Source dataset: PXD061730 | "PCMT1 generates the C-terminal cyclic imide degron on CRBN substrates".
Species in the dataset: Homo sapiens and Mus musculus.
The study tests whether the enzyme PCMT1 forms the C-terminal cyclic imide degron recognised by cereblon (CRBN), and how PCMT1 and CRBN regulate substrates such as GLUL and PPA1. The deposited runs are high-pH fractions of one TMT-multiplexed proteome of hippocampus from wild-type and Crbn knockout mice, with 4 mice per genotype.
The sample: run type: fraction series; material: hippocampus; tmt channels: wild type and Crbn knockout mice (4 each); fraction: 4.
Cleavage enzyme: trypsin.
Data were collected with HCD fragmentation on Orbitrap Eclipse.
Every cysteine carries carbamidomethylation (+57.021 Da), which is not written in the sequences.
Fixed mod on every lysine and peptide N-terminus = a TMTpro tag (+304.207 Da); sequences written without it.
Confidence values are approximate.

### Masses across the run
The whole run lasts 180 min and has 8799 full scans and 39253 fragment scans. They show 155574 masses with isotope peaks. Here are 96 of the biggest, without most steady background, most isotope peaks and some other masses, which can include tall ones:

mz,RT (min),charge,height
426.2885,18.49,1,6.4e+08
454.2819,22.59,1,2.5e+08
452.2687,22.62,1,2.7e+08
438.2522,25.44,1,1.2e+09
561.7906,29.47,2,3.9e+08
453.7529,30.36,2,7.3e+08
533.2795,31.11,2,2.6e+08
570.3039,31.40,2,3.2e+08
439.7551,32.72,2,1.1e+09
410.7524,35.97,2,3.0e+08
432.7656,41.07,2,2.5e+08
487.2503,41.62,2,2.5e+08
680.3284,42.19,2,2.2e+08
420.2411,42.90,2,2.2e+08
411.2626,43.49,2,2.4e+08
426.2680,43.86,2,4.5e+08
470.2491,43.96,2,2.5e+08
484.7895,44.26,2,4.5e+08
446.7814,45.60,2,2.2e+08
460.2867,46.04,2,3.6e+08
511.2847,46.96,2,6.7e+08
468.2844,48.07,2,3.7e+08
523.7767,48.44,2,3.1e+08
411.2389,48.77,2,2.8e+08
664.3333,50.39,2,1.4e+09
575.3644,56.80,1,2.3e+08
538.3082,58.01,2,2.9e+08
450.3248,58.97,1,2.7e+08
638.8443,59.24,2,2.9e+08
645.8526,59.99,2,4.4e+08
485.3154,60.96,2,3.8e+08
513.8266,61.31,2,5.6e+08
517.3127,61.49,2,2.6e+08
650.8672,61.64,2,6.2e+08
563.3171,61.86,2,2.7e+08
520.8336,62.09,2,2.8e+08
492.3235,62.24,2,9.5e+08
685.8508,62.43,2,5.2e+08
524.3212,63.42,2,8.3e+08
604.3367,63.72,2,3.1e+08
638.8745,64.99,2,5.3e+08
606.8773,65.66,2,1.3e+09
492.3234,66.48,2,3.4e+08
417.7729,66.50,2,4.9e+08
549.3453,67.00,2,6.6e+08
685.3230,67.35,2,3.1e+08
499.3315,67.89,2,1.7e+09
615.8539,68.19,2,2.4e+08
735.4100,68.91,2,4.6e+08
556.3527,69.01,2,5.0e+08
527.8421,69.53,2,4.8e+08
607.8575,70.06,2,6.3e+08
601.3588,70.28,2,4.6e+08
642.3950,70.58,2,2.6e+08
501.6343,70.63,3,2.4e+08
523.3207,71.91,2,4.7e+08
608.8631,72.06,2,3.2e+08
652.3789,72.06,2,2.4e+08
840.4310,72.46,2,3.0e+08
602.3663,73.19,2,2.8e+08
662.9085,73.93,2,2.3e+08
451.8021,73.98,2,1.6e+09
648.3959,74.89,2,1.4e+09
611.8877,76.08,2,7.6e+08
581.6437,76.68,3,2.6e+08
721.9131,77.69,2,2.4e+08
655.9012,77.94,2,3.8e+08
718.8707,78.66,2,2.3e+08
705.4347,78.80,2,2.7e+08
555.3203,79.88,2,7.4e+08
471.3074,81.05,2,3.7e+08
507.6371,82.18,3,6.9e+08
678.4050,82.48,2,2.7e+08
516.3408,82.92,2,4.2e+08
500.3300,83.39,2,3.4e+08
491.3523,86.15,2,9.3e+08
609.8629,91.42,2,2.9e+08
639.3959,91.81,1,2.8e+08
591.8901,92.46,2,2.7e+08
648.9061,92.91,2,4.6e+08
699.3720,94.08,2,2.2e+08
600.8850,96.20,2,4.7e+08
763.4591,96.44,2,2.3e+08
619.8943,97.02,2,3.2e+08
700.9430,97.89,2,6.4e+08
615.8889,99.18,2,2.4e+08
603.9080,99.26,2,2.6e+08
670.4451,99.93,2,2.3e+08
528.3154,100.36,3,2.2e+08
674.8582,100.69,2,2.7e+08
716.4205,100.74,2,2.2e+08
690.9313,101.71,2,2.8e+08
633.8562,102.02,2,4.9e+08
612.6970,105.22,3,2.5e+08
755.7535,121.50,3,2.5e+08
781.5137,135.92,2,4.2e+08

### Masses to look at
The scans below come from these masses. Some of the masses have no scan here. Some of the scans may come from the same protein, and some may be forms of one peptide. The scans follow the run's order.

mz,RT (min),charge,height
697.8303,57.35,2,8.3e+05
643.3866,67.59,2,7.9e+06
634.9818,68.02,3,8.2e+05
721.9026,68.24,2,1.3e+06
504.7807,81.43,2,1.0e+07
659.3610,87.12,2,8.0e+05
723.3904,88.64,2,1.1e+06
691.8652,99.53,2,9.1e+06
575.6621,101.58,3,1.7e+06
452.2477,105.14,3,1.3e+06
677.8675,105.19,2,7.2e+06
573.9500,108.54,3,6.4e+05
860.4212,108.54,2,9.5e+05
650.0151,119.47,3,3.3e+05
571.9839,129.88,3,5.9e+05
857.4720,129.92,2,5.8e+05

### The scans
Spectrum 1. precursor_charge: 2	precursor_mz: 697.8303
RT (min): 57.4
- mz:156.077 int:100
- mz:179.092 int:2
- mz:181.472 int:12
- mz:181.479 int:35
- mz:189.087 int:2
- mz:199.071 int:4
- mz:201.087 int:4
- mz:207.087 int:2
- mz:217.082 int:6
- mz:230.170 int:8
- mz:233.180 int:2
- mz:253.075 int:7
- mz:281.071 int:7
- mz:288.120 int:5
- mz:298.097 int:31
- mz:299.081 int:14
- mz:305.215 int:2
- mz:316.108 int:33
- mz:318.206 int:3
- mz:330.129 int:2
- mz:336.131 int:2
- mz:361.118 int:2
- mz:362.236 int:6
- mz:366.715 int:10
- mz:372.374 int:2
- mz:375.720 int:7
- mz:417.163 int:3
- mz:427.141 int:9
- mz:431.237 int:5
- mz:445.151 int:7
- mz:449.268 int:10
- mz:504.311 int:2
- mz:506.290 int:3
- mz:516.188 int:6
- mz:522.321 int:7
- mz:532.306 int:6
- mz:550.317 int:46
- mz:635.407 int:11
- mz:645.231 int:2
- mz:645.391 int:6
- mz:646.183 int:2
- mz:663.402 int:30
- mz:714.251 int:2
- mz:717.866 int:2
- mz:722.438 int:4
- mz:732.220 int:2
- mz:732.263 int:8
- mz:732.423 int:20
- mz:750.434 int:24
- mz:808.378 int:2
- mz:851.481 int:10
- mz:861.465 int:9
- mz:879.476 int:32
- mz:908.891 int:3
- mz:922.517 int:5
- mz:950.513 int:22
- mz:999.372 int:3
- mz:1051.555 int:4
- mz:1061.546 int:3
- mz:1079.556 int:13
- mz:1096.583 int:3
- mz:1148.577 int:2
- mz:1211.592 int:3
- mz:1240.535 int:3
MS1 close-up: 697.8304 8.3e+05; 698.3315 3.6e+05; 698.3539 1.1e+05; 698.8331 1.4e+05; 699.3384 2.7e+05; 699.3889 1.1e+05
Top hit: GSTISEAECH
Conf.: 0.99
From: PHD finger protein 24 (Phf24, Q80TL4)
Fragment ions:
156.08 → y1
189.09 → internal ST
199.07 → internal SE-H2O
201.09 → internal EA
217.08 → internal SE
288.12 → internal SEA
298.10 → y2-H2O
305.22 → intact tag
316.11 → y2
330.13 → internal EAE
361.12 → internal AEC
362.24 → b1
417.16 → internal SEAE
427.14 → y3-H2O
445.15 → y3
449.27 → b2
516.19 → y4
522.32 → a3
532.31 → b3-H2O
550.32 → b3
635.41 → a4
645.23 → y5
645.39 → b4-H2O
663.40 → b4
714.25 → y6-H2O
722.44 → a5
732.26 → y6
732.42 → b5-H2O
750.43 → b5
851.48 → a6
861.47 → b6-H2O
879.48 → b6
922.52 → a7
950.51 → b7
1051.56 → a8
1061.55 → b8-H2O
1079.56 → b8

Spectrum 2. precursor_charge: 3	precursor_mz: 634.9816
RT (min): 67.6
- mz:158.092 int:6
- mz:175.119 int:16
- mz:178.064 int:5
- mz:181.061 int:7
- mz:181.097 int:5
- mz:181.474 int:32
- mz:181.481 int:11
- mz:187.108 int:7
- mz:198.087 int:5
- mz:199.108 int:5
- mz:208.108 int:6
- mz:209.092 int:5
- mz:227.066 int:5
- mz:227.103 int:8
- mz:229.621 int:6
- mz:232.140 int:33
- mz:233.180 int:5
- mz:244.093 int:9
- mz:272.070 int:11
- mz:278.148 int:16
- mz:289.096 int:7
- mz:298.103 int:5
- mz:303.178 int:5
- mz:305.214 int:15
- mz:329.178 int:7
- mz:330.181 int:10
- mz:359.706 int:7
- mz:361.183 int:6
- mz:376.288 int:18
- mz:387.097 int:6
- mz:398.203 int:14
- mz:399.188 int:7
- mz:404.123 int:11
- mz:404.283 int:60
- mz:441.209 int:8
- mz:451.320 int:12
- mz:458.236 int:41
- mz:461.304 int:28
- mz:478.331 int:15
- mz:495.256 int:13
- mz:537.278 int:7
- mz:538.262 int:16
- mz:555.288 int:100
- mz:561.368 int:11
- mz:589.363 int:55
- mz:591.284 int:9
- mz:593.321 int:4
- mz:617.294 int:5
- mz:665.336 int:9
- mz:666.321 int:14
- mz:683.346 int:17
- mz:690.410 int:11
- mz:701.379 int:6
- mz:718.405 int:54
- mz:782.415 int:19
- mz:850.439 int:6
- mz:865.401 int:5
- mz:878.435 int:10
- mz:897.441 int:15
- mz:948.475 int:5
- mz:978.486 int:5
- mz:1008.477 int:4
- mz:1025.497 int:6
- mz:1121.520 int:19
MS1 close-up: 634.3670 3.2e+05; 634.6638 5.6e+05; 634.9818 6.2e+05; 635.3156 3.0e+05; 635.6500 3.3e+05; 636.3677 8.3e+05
Top hit: VGQECQDVQPPEGR
Conf.: 0.99
From: Isoform 2 of Pleckstrin homology domain-containing family B member 1 (Plekhb1, Q9QYE9-2) (or a close relative)
Fragment ions:
158.09 → y1-NH3
175.12 → y1
181.10 → y3^2
199.11 → internal PE-CO
209.09 → internal PE-H2O
227.10 → internal PE
229.62 → y4^2
232.14 → y2
244.09 → internal QD
278.15 → y5^2
289.10 → internal CQ
305.21 → intact tag
361.18 → y3
376.29 → a1
404.12 → internal CQD
404.28 → b1
441.21 → y4-NH3
458.24 → y4
461.30 → b2
537.28 → y5-H2O
538.26 → y5-NH3
555.29 → y5
561.37 → a3
589.36 → b3
665.34 → y6-H2O
666.32 → y6-NH3
683.35 → y6
690.41 → a4
701.38 → b4-NH3
718.41 → b4
782.42 → y7
850.44 → a5
878.44 → b5
897.44 → y8
1008.48 → y9-NH3
1025.50 → y9
1121.52 → b7

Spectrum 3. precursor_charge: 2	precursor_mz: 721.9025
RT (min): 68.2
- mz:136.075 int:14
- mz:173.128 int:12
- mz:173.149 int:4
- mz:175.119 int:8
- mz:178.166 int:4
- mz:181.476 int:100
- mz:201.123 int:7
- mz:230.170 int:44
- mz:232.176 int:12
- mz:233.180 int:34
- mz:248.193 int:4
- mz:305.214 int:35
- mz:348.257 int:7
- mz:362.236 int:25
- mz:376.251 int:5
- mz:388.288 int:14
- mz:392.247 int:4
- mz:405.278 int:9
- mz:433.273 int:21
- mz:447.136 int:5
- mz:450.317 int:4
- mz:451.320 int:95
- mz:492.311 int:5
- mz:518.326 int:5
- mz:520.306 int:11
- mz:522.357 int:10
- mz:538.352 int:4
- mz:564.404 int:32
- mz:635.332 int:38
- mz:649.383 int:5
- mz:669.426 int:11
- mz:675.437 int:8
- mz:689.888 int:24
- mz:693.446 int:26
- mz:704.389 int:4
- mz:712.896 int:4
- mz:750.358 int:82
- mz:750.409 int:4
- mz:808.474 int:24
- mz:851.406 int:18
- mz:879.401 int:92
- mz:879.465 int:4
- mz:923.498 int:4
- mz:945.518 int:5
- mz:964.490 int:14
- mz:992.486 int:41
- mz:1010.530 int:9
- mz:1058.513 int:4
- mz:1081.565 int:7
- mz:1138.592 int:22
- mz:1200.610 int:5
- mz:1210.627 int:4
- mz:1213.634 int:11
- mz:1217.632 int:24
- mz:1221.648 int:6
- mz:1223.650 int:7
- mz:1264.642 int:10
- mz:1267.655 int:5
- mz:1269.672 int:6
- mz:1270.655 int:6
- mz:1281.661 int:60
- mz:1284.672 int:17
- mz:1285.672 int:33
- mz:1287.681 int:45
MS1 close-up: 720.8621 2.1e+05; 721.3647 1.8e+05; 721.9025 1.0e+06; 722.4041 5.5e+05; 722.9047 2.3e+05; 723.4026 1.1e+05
Top hit: GASDDEIK
Conf.: 0.99
From: DnaJ homolog subfamily B member 1 (Dnajb1, Q9QYJ3)
Fragment ions:
305.21 → intact tag
362.24 → b1
405.28 → a2
433.27 → b2
447.14 → internal SDDE
451.32 → y1
492.31 → a3
520.31 → b3
564.40 → y2
635.33 → b4
675.44 → y3-H2O
693.45 → y3
712.90 → precursor-H2O^2
750.36 → b5
808.47 → y4
851.41 → a6
879.40 → b6
923.50 → y5
964.49 → a7
992.49 → b7
1010.53 → y6
1081.57 → y7

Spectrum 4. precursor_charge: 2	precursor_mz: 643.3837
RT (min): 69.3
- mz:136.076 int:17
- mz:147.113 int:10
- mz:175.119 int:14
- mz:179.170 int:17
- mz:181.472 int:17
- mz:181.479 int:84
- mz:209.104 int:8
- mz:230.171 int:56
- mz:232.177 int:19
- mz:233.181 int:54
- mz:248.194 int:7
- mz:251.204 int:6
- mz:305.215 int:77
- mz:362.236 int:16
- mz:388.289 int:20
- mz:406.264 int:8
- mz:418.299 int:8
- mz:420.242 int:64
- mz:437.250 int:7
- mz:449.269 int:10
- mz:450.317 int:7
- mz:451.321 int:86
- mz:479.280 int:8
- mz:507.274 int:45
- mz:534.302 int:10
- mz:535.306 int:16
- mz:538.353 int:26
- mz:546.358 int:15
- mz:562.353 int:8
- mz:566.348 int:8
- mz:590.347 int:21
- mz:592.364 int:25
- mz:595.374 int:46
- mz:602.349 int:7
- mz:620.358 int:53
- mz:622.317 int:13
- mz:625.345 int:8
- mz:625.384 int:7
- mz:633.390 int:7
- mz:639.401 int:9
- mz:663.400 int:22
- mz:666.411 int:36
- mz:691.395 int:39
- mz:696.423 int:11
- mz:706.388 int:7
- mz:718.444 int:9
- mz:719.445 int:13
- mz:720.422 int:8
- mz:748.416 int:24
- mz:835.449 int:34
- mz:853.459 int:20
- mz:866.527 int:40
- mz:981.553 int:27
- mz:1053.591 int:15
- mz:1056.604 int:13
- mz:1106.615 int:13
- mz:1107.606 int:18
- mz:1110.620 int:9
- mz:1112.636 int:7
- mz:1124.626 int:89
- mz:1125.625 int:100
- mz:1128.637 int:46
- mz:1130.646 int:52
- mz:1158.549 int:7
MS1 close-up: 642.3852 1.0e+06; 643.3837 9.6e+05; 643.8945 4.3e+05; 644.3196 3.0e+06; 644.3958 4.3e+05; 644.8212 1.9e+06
Top hit: DSLAGSK
Conf.: 0.99
From: Biorientation of chromosomes in cell division protein 1-like 1 (Bod1l, E9Q6J5)
Fragment ions:
305.22 → intact tag
420.24 → b1
451.32 → y1
479.28 → a2
507.27 → b2
538.35 → y2
592.36 → a3
595.37 → y3
602.35 → b3-H2O
620.36 → b3
663.40 → a4
666.41 → y4
691.40 → b4
720.42 → a5
748.42 → b5
835.45 → b6
866.53 → y6

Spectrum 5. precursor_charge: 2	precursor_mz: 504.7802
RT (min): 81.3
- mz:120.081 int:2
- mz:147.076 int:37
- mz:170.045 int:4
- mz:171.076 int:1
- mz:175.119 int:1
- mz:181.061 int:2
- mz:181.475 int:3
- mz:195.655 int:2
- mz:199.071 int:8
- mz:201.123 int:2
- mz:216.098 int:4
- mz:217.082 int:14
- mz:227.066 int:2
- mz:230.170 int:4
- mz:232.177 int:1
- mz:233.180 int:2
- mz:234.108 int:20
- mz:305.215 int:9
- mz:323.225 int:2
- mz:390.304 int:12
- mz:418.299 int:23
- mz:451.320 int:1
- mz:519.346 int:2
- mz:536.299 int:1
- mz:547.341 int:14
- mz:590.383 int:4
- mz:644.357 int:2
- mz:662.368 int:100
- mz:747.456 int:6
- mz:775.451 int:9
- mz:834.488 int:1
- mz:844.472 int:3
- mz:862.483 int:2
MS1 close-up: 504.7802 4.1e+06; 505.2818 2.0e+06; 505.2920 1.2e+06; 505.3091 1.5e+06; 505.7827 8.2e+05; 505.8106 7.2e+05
Top hit: no reliable match

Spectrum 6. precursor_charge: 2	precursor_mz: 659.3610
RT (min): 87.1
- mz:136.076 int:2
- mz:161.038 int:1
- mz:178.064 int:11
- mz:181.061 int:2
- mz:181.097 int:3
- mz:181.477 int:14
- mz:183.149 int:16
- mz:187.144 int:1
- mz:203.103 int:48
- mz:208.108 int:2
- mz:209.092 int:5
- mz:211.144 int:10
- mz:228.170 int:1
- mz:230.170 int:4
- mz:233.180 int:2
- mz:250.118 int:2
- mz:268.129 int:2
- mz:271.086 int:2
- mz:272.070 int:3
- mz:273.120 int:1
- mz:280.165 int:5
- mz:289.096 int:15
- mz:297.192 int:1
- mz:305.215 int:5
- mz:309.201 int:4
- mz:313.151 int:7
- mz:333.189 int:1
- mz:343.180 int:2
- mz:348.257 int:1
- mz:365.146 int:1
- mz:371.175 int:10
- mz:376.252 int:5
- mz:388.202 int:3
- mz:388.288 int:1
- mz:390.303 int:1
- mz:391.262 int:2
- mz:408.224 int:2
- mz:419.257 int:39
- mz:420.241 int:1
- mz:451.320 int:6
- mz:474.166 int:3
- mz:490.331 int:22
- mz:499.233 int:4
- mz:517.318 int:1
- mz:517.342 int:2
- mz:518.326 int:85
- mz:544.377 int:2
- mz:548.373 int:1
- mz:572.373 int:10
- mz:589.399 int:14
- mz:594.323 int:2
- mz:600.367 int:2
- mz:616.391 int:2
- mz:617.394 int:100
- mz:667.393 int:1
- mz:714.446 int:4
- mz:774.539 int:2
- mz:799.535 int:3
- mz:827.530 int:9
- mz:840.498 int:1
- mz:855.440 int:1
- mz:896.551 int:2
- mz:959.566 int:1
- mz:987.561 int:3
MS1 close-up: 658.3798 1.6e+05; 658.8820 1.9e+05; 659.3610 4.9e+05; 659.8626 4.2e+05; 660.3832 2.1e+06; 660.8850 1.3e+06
Top hit: NVVPICQPS
Conf.: 0.99
From: Glycerol-3-phosphate dehydrogenase, mitochondrial (Gpd2, Q64521)
Fragment ions:
183.15 → internal PI-CO
203.10 → y2
211.14 → internal PI
289.10 → internal CQ
305.22 → intact tag
313.15 → y3-H2O
371.18 → internal PIC
391.26 → a1
419.26 → b1
474.17 → y4-NH3
490.33 → a2
499.23 → internal PICQ
518.33 → b2
589.40 → a3
600.37 → b3-NH3
617.39 → b3
714.45 → b4
799.54 → a5
827.53 → b5
959.57 → a6
987.56 → b6

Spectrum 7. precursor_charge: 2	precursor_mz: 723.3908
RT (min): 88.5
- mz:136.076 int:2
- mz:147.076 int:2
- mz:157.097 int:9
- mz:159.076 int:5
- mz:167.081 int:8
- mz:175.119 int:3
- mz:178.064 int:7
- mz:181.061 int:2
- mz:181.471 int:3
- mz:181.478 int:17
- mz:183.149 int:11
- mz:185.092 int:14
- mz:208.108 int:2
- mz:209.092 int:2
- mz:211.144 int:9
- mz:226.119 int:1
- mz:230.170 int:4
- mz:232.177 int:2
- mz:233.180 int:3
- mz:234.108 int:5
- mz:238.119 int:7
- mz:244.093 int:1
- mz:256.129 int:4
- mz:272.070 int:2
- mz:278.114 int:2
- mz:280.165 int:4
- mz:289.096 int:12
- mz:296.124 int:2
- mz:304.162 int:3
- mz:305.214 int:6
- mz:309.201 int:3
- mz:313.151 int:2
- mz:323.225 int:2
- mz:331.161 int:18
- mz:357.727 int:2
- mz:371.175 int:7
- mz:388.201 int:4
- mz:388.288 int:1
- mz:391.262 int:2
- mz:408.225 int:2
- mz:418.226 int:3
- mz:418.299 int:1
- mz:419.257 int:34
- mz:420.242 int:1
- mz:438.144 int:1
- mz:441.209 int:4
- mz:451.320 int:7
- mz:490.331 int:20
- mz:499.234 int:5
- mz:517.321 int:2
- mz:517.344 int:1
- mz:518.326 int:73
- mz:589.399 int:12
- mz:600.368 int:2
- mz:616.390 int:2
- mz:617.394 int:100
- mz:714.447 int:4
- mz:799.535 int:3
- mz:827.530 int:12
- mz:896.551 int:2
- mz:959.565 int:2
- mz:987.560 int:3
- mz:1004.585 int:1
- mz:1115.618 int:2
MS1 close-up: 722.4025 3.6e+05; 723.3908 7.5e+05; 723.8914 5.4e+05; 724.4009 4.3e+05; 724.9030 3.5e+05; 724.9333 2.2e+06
Against scan 6, this peptide measures about 128.06 Da heavier. Shared peaks include scan 6's b1, b2, b3, b4, b5 and b6. Shifted by that mass: scan 6's y2 to 331.16 (y4 here).
Top hit: NVVPICQPSAG
Conf.: 0.99
From: Glycerol-3-phosphate dehydrogenase, mitochondrial (Gpd2, Q64521)
Fragment ions:
147.08 → y2
157.10 → internal PS-CO
159.08 → internal SA
167.08 → internal PS-H2O
183.15 → internal PI-CO
185.09 → internal PS
211.14 → internal PI
226.12 → internal QP
234.11 → y3
238.12 → internal PSA-H2O
256.13 → internal PSA
289.10 → internal CQ
305.21 → intact tag
313.15 → y4-H2O
331.16 → y4
371.18 → internal PIC
391.26 → a1
419.26 → b1
441.21 → y5-H2O
490.33 → a2
499.23 → internal PICQ
518.33 → b2
589.40 → a3
600.37 → b3-NH3
617.39 → b3
714.45 → b4
799.54 → a5
827.53 → b5
959.57 → a6
987.56 → b6
1115.62 → b7

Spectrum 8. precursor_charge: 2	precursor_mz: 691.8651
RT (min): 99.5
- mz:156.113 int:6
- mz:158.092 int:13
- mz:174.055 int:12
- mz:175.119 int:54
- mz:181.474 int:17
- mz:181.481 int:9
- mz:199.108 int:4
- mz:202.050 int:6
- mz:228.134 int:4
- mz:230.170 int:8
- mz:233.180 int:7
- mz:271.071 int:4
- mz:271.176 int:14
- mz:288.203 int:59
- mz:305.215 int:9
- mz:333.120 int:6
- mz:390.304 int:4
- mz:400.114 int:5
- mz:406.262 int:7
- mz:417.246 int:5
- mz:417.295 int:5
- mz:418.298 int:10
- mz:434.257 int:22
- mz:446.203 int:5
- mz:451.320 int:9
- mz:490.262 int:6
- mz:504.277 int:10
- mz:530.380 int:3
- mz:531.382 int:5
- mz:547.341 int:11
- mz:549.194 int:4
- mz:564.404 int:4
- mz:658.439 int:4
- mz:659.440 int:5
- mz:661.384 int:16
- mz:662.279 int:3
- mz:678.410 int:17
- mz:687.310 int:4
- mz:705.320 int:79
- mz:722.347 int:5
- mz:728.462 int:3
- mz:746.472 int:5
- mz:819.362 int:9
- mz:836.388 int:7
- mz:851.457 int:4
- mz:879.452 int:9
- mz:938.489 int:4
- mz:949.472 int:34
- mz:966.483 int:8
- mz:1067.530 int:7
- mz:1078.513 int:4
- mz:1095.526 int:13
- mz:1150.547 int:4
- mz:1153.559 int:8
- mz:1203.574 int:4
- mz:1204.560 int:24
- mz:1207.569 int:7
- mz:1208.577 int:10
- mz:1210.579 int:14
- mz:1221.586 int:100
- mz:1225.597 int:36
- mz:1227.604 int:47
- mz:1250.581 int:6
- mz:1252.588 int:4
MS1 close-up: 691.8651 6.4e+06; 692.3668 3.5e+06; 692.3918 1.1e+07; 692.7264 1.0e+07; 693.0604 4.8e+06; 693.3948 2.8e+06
Top hit: ELNW(diox)SELR
Conf.: 0.90
From: Glycerol-3-phosphate dehydrogenase, mitochondrial (Gpd2, Q64521)
Fragment ions:
158.09 → y1-NH3
175.12 → y1
228.13 → internal LN
271.18 → y2-NH3
288.20 → y2
305.22 → intact tag
333.12 → internal NW(diox)
406.26 → a1
417.25 → y3
434.26 → b1
446.20 → internal LNW(diox)
504.28 → y4
547.34 → b2
549.19 → internal NW(diox)SE
661.38 → b3
705.32 → y5-NH3
722.35 → y5
819.36 → y6-NH3
836.39 → y6
851.46 → a4
879.45 → b4
938.49 → a5
949.47 → y7
966.48 → b5
1067.53 → a6
1095.53 → b6

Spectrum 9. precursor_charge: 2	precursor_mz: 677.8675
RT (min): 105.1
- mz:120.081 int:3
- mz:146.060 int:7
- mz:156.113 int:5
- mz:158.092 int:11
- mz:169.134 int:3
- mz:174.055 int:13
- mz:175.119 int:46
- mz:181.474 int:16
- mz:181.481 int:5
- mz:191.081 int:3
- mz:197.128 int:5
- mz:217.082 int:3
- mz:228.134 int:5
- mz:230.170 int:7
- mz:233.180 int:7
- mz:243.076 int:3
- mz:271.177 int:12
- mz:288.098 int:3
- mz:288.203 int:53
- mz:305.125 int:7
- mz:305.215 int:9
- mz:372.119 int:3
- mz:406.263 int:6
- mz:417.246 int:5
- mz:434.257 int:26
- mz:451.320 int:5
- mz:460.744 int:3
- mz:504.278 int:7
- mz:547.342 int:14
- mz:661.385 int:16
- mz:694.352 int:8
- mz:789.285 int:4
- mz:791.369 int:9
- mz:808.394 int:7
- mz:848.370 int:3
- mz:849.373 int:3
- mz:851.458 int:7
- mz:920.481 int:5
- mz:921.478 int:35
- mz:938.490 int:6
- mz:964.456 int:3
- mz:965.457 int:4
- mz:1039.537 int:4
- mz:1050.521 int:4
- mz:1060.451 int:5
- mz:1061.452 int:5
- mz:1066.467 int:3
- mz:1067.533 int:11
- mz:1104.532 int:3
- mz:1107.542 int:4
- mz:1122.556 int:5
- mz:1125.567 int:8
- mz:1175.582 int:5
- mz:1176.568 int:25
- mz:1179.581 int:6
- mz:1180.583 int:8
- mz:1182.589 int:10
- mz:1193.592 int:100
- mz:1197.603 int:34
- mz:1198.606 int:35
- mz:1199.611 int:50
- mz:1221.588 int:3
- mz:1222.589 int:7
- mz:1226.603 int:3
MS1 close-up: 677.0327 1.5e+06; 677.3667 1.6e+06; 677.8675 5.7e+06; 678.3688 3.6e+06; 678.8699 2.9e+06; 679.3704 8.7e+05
Relative to scan 8, the neutral mass is about 28.00 Da lighter. Recurring here: that scan's b1, b2, b3, y1, y2, y3 and y4. Shifted by that mass: scan 8's b4 to 851.46, b5 to 938.49, b6 to 1067.53, y5 to 694.35, y6 to 808.39.
Top hit: ELNW(kyn)SELR
Conf.: 0.90
From: Glycerol-3-phosphate dehydrogenase, mitochondrial (Gpd2, Q64521)
Fragment ions:
158.09 → y1-NH3
175.12 → y1
271.18 → y2-NH3
288.20 → y2
305.22 → intact tag
406.26 → a1
417.25 → y3
434.26 → b1
504.28 → y4
547.34 → b2
661.39 → b3
694.35 → y5
791.37 → y6-NH3
808.39 → y6
851.46 → b4
920.48 → b5-H2O
921.48 → y7
938.49 → b5
1039.54 → a6
1067.53 → b6

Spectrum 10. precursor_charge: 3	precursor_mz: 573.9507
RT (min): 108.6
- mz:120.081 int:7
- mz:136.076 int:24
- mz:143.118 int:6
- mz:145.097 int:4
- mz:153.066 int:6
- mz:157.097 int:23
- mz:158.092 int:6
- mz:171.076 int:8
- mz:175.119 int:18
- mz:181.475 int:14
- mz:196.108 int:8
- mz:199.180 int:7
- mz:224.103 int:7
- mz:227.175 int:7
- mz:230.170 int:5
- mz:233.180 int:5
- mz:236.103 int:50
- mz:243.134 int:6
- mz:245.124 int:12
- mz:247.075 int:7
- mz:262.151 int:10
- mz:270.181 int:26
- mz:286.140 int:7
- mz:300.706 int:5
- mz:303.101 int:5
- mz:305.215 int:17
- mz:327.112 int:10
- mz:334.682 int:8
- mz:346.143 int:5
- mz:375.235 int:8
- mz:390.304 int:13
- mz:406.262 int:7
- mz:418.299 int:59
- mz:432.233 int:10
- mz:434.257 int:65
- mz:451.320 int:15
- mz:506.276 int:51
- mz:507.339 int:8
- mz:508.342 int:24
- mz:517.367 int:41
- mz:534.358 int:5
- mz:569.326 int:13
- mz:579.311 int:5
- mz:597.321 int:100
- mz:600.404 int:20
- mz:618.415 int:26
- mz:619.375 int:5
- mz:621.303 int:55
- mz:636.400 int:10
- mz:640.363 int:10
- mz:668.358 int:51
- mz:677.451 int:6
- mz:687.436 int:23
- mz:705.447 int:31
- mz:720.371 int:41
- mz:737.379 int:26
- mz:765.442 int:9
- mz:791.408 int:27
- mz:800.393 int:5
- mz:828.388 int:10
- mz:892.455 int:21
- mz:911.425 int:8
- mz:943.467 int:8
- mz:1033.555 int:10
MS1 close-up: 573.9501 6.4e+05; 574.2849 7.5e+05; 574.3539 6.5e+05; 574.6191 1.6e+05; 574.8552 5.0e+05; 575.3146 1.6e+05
Top hit: EYACTAVDMISR
Conf.: 0.99
From: Glycerol-3-phosphate dehydrogenase, mitochondrial (Gpd2, Q64521)
Fragment ions:
136.08 → Imm-Y
158.09 → y1-NH3
175.12 → y1
245.12 → y2-NH3
247.08 → internal DM
262.15 → y2
286.14 → internal AVD
305.22 → intact tag
346.14 → internal VDM
375.24 → y3
406.26 → a1
434.26 → b1
506.28 → y4
569.33 → a2
579.31 → b2-H2O
597.32 → b2
621.30 → y5
640.36 → a3
668.36 → b3
720.37 → y6
791.41 → y7
800.39 → a4
828.39 → b4
892.46 → y8
911.43 → b5-H2O

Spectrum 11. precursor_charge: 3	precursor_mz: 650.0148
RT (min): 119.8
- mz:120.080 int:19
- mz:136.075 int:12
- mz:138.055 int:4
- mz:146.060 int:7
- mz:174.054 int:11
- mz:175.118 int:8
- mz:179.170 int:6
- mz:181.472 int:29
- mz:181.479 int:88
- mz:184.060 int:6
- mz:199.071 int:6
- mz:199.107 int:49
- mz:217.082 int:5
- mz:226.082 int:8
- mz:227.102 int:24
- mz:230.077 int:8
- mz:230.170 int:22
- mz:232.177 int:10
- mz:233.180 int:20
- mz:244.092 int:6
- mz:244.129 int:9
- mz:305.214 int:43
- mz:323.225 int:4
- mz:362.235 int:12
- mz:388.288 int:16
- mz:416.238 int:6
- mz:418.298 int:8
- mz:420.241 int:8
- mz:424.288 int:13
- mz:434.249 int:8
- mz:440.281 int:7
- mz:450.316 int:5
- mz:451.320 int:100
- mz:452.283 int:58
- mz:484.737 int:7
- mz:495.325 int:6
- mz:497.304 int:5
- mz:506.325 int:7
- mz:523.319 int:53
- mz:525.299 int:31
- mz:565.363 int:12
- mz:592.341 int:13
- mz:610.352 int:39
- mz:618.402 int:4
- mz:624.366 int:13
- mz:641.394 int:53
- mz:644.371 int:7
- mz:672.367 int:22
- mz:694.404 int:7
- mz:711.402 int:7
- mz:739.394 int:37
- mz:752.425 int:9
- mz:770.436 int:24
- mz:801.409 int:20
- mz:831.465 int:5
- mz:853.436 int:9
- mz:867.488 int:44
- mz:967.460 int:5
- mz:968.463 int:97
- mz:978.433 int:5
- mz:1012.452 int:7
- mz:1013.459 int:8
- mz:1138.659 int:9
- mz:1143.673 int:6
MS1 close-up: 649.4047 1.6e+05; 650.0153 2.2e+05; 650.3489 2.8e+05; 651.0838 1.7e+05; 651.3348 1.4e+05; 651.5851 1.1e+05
Top hit: FASENDLPEW(kyn)K
Conf.: 0.90
From: Ran-specific GTPase-activating protein (Ranbp1, P34022)
Fragment ions:
120.08 → Imm-F
199.07 → internal SE-H2O
199.11 → internal PE-CO
217.08 → internal SE
226.08 → internal EN-H2O
227.10 → internal PE
230.08 → internal ND
244.09 → internal EN
305.21 → intact tag
424.29 → a1
434.25 → y4^2
451.32 → y1
452.28 → b1
495.33 → a2
523.32 → b2
592.34 → b3-H2O
610.35 → b3
624.37 → y2-NH3
641.39 → y2
711.40 → a4
739.39 → b4
752.43 → y3-H2O
770.44 → y3
853.44 → b5
867.49 → y4
968.46 → b6

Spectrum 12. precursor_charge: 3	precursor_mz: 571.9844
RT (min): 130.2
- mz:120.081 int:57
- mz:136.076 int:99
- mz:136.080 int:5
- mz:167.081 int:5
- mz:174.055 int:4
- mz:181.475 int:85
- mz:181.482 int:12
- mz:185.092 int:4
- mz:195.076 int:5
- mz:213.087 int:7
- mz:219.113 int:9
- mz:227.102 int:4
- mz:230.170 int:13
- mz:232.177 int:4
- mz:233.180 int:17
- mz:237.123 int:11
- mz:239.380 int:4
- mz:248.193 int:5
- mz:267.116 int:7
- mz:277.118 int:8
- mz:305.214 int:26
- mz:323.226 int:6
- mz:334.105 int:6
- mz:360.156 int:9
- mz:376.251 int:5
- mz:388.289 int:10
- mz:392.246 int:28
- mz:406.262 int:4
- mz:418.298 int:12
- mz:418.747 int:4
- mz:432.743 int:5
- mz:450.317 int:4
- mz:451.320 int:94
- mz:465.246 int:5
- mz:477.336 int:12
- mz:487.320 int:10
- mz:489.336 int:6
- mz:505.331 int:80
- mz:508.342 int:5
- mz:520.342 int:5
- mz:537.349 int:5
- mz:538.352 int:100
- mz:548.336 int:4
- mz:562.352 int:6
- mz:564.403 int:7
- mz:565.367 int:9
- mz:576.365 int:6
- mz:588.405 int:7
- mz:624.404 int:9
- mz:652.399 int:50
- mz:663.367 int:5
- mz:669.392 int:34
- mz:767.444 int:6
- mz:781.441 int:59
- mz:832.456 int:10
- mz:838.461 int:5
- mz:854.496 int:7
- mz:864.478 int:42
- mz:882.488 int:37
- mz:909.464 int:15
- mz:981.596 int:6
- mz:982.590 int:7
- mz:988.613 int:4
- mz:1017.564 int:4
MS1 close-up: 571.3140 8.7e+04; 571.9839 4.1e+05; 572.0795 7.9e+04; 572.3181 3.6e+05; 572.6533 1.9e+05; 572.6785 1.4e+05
Top hit: SIFETYMSK
Conf.: 0.99
From: DIS3-like exonuclease 2 (Dis3l2, Q8CI75)
Fragment ions:
120.08 → Imm-F
136.08 → Imm-Y
277.12 → internal FE
305.21 → intact tag
392.25 → b1
451.32 → y1
477.34 → a2
487.32 → b2-H2O
505.33 → b2
520.34 → y2-H2O
538.35 → y2
624.40 → a3
652.40 → b3
669.39 → y3
781.44 → b4
832.46 → y4
854.50 → a5
864.48 → b5-H2O
882.49 → b5

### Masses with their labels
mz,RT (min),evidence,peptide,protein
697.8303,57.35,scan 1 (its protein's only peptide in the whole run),GSTISEAECH,Phf24 (rests on one peptide)
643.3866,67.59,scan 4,DSLAGSK,Bod1l
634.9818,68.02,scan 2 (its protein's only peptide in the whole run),VGQECQDVQPPEGR,Plekhb1 (or a close relative) (rests on one peptide)
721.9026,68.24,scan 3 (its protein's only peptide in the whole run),GASDDEIK,Dnajb1 (rests on one peptide)
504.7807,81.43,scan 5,unlabelled,-
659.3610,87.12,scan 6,NVVPICQPS,Gpd2
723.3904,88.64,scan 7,NVVPICQPSAG,Gpd2
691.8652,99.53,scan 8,ELNW(diox)SELR,Gpd2
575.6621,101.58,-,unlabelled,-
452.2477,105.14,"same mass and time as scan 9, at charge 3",ELNW(kyn)SELR,Gpd2
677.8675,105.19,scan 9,ELNW(kyn)SELR,Gpd2
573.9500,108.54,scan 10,EYACTAVDMISR,Gpd2
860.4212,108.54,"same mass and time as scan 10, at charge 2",EYACTAVDMISR,Gpd2
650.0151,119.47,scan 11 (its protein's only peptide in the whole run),FASENDLPEW(kyn)K,Ranbp1 (rests on one peptide)
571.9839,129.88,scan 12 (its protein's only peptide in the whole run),SIFETYMSK,Dis3l2 (rests on one peptide)
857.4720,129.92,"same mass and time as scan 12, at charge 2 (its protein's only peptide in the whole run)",SIFETYMSK,Dis3l2 (rests on one peptide)

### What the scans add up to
- Scans 6, 7, 8, 9 and 10: 4 peptides of Glycerol-3-phosphate dehydrogenase, mitochondrial (Gpd2, Q64521). These scans cover residues 304-314, 543-554 and 580-587 of its 727 residues.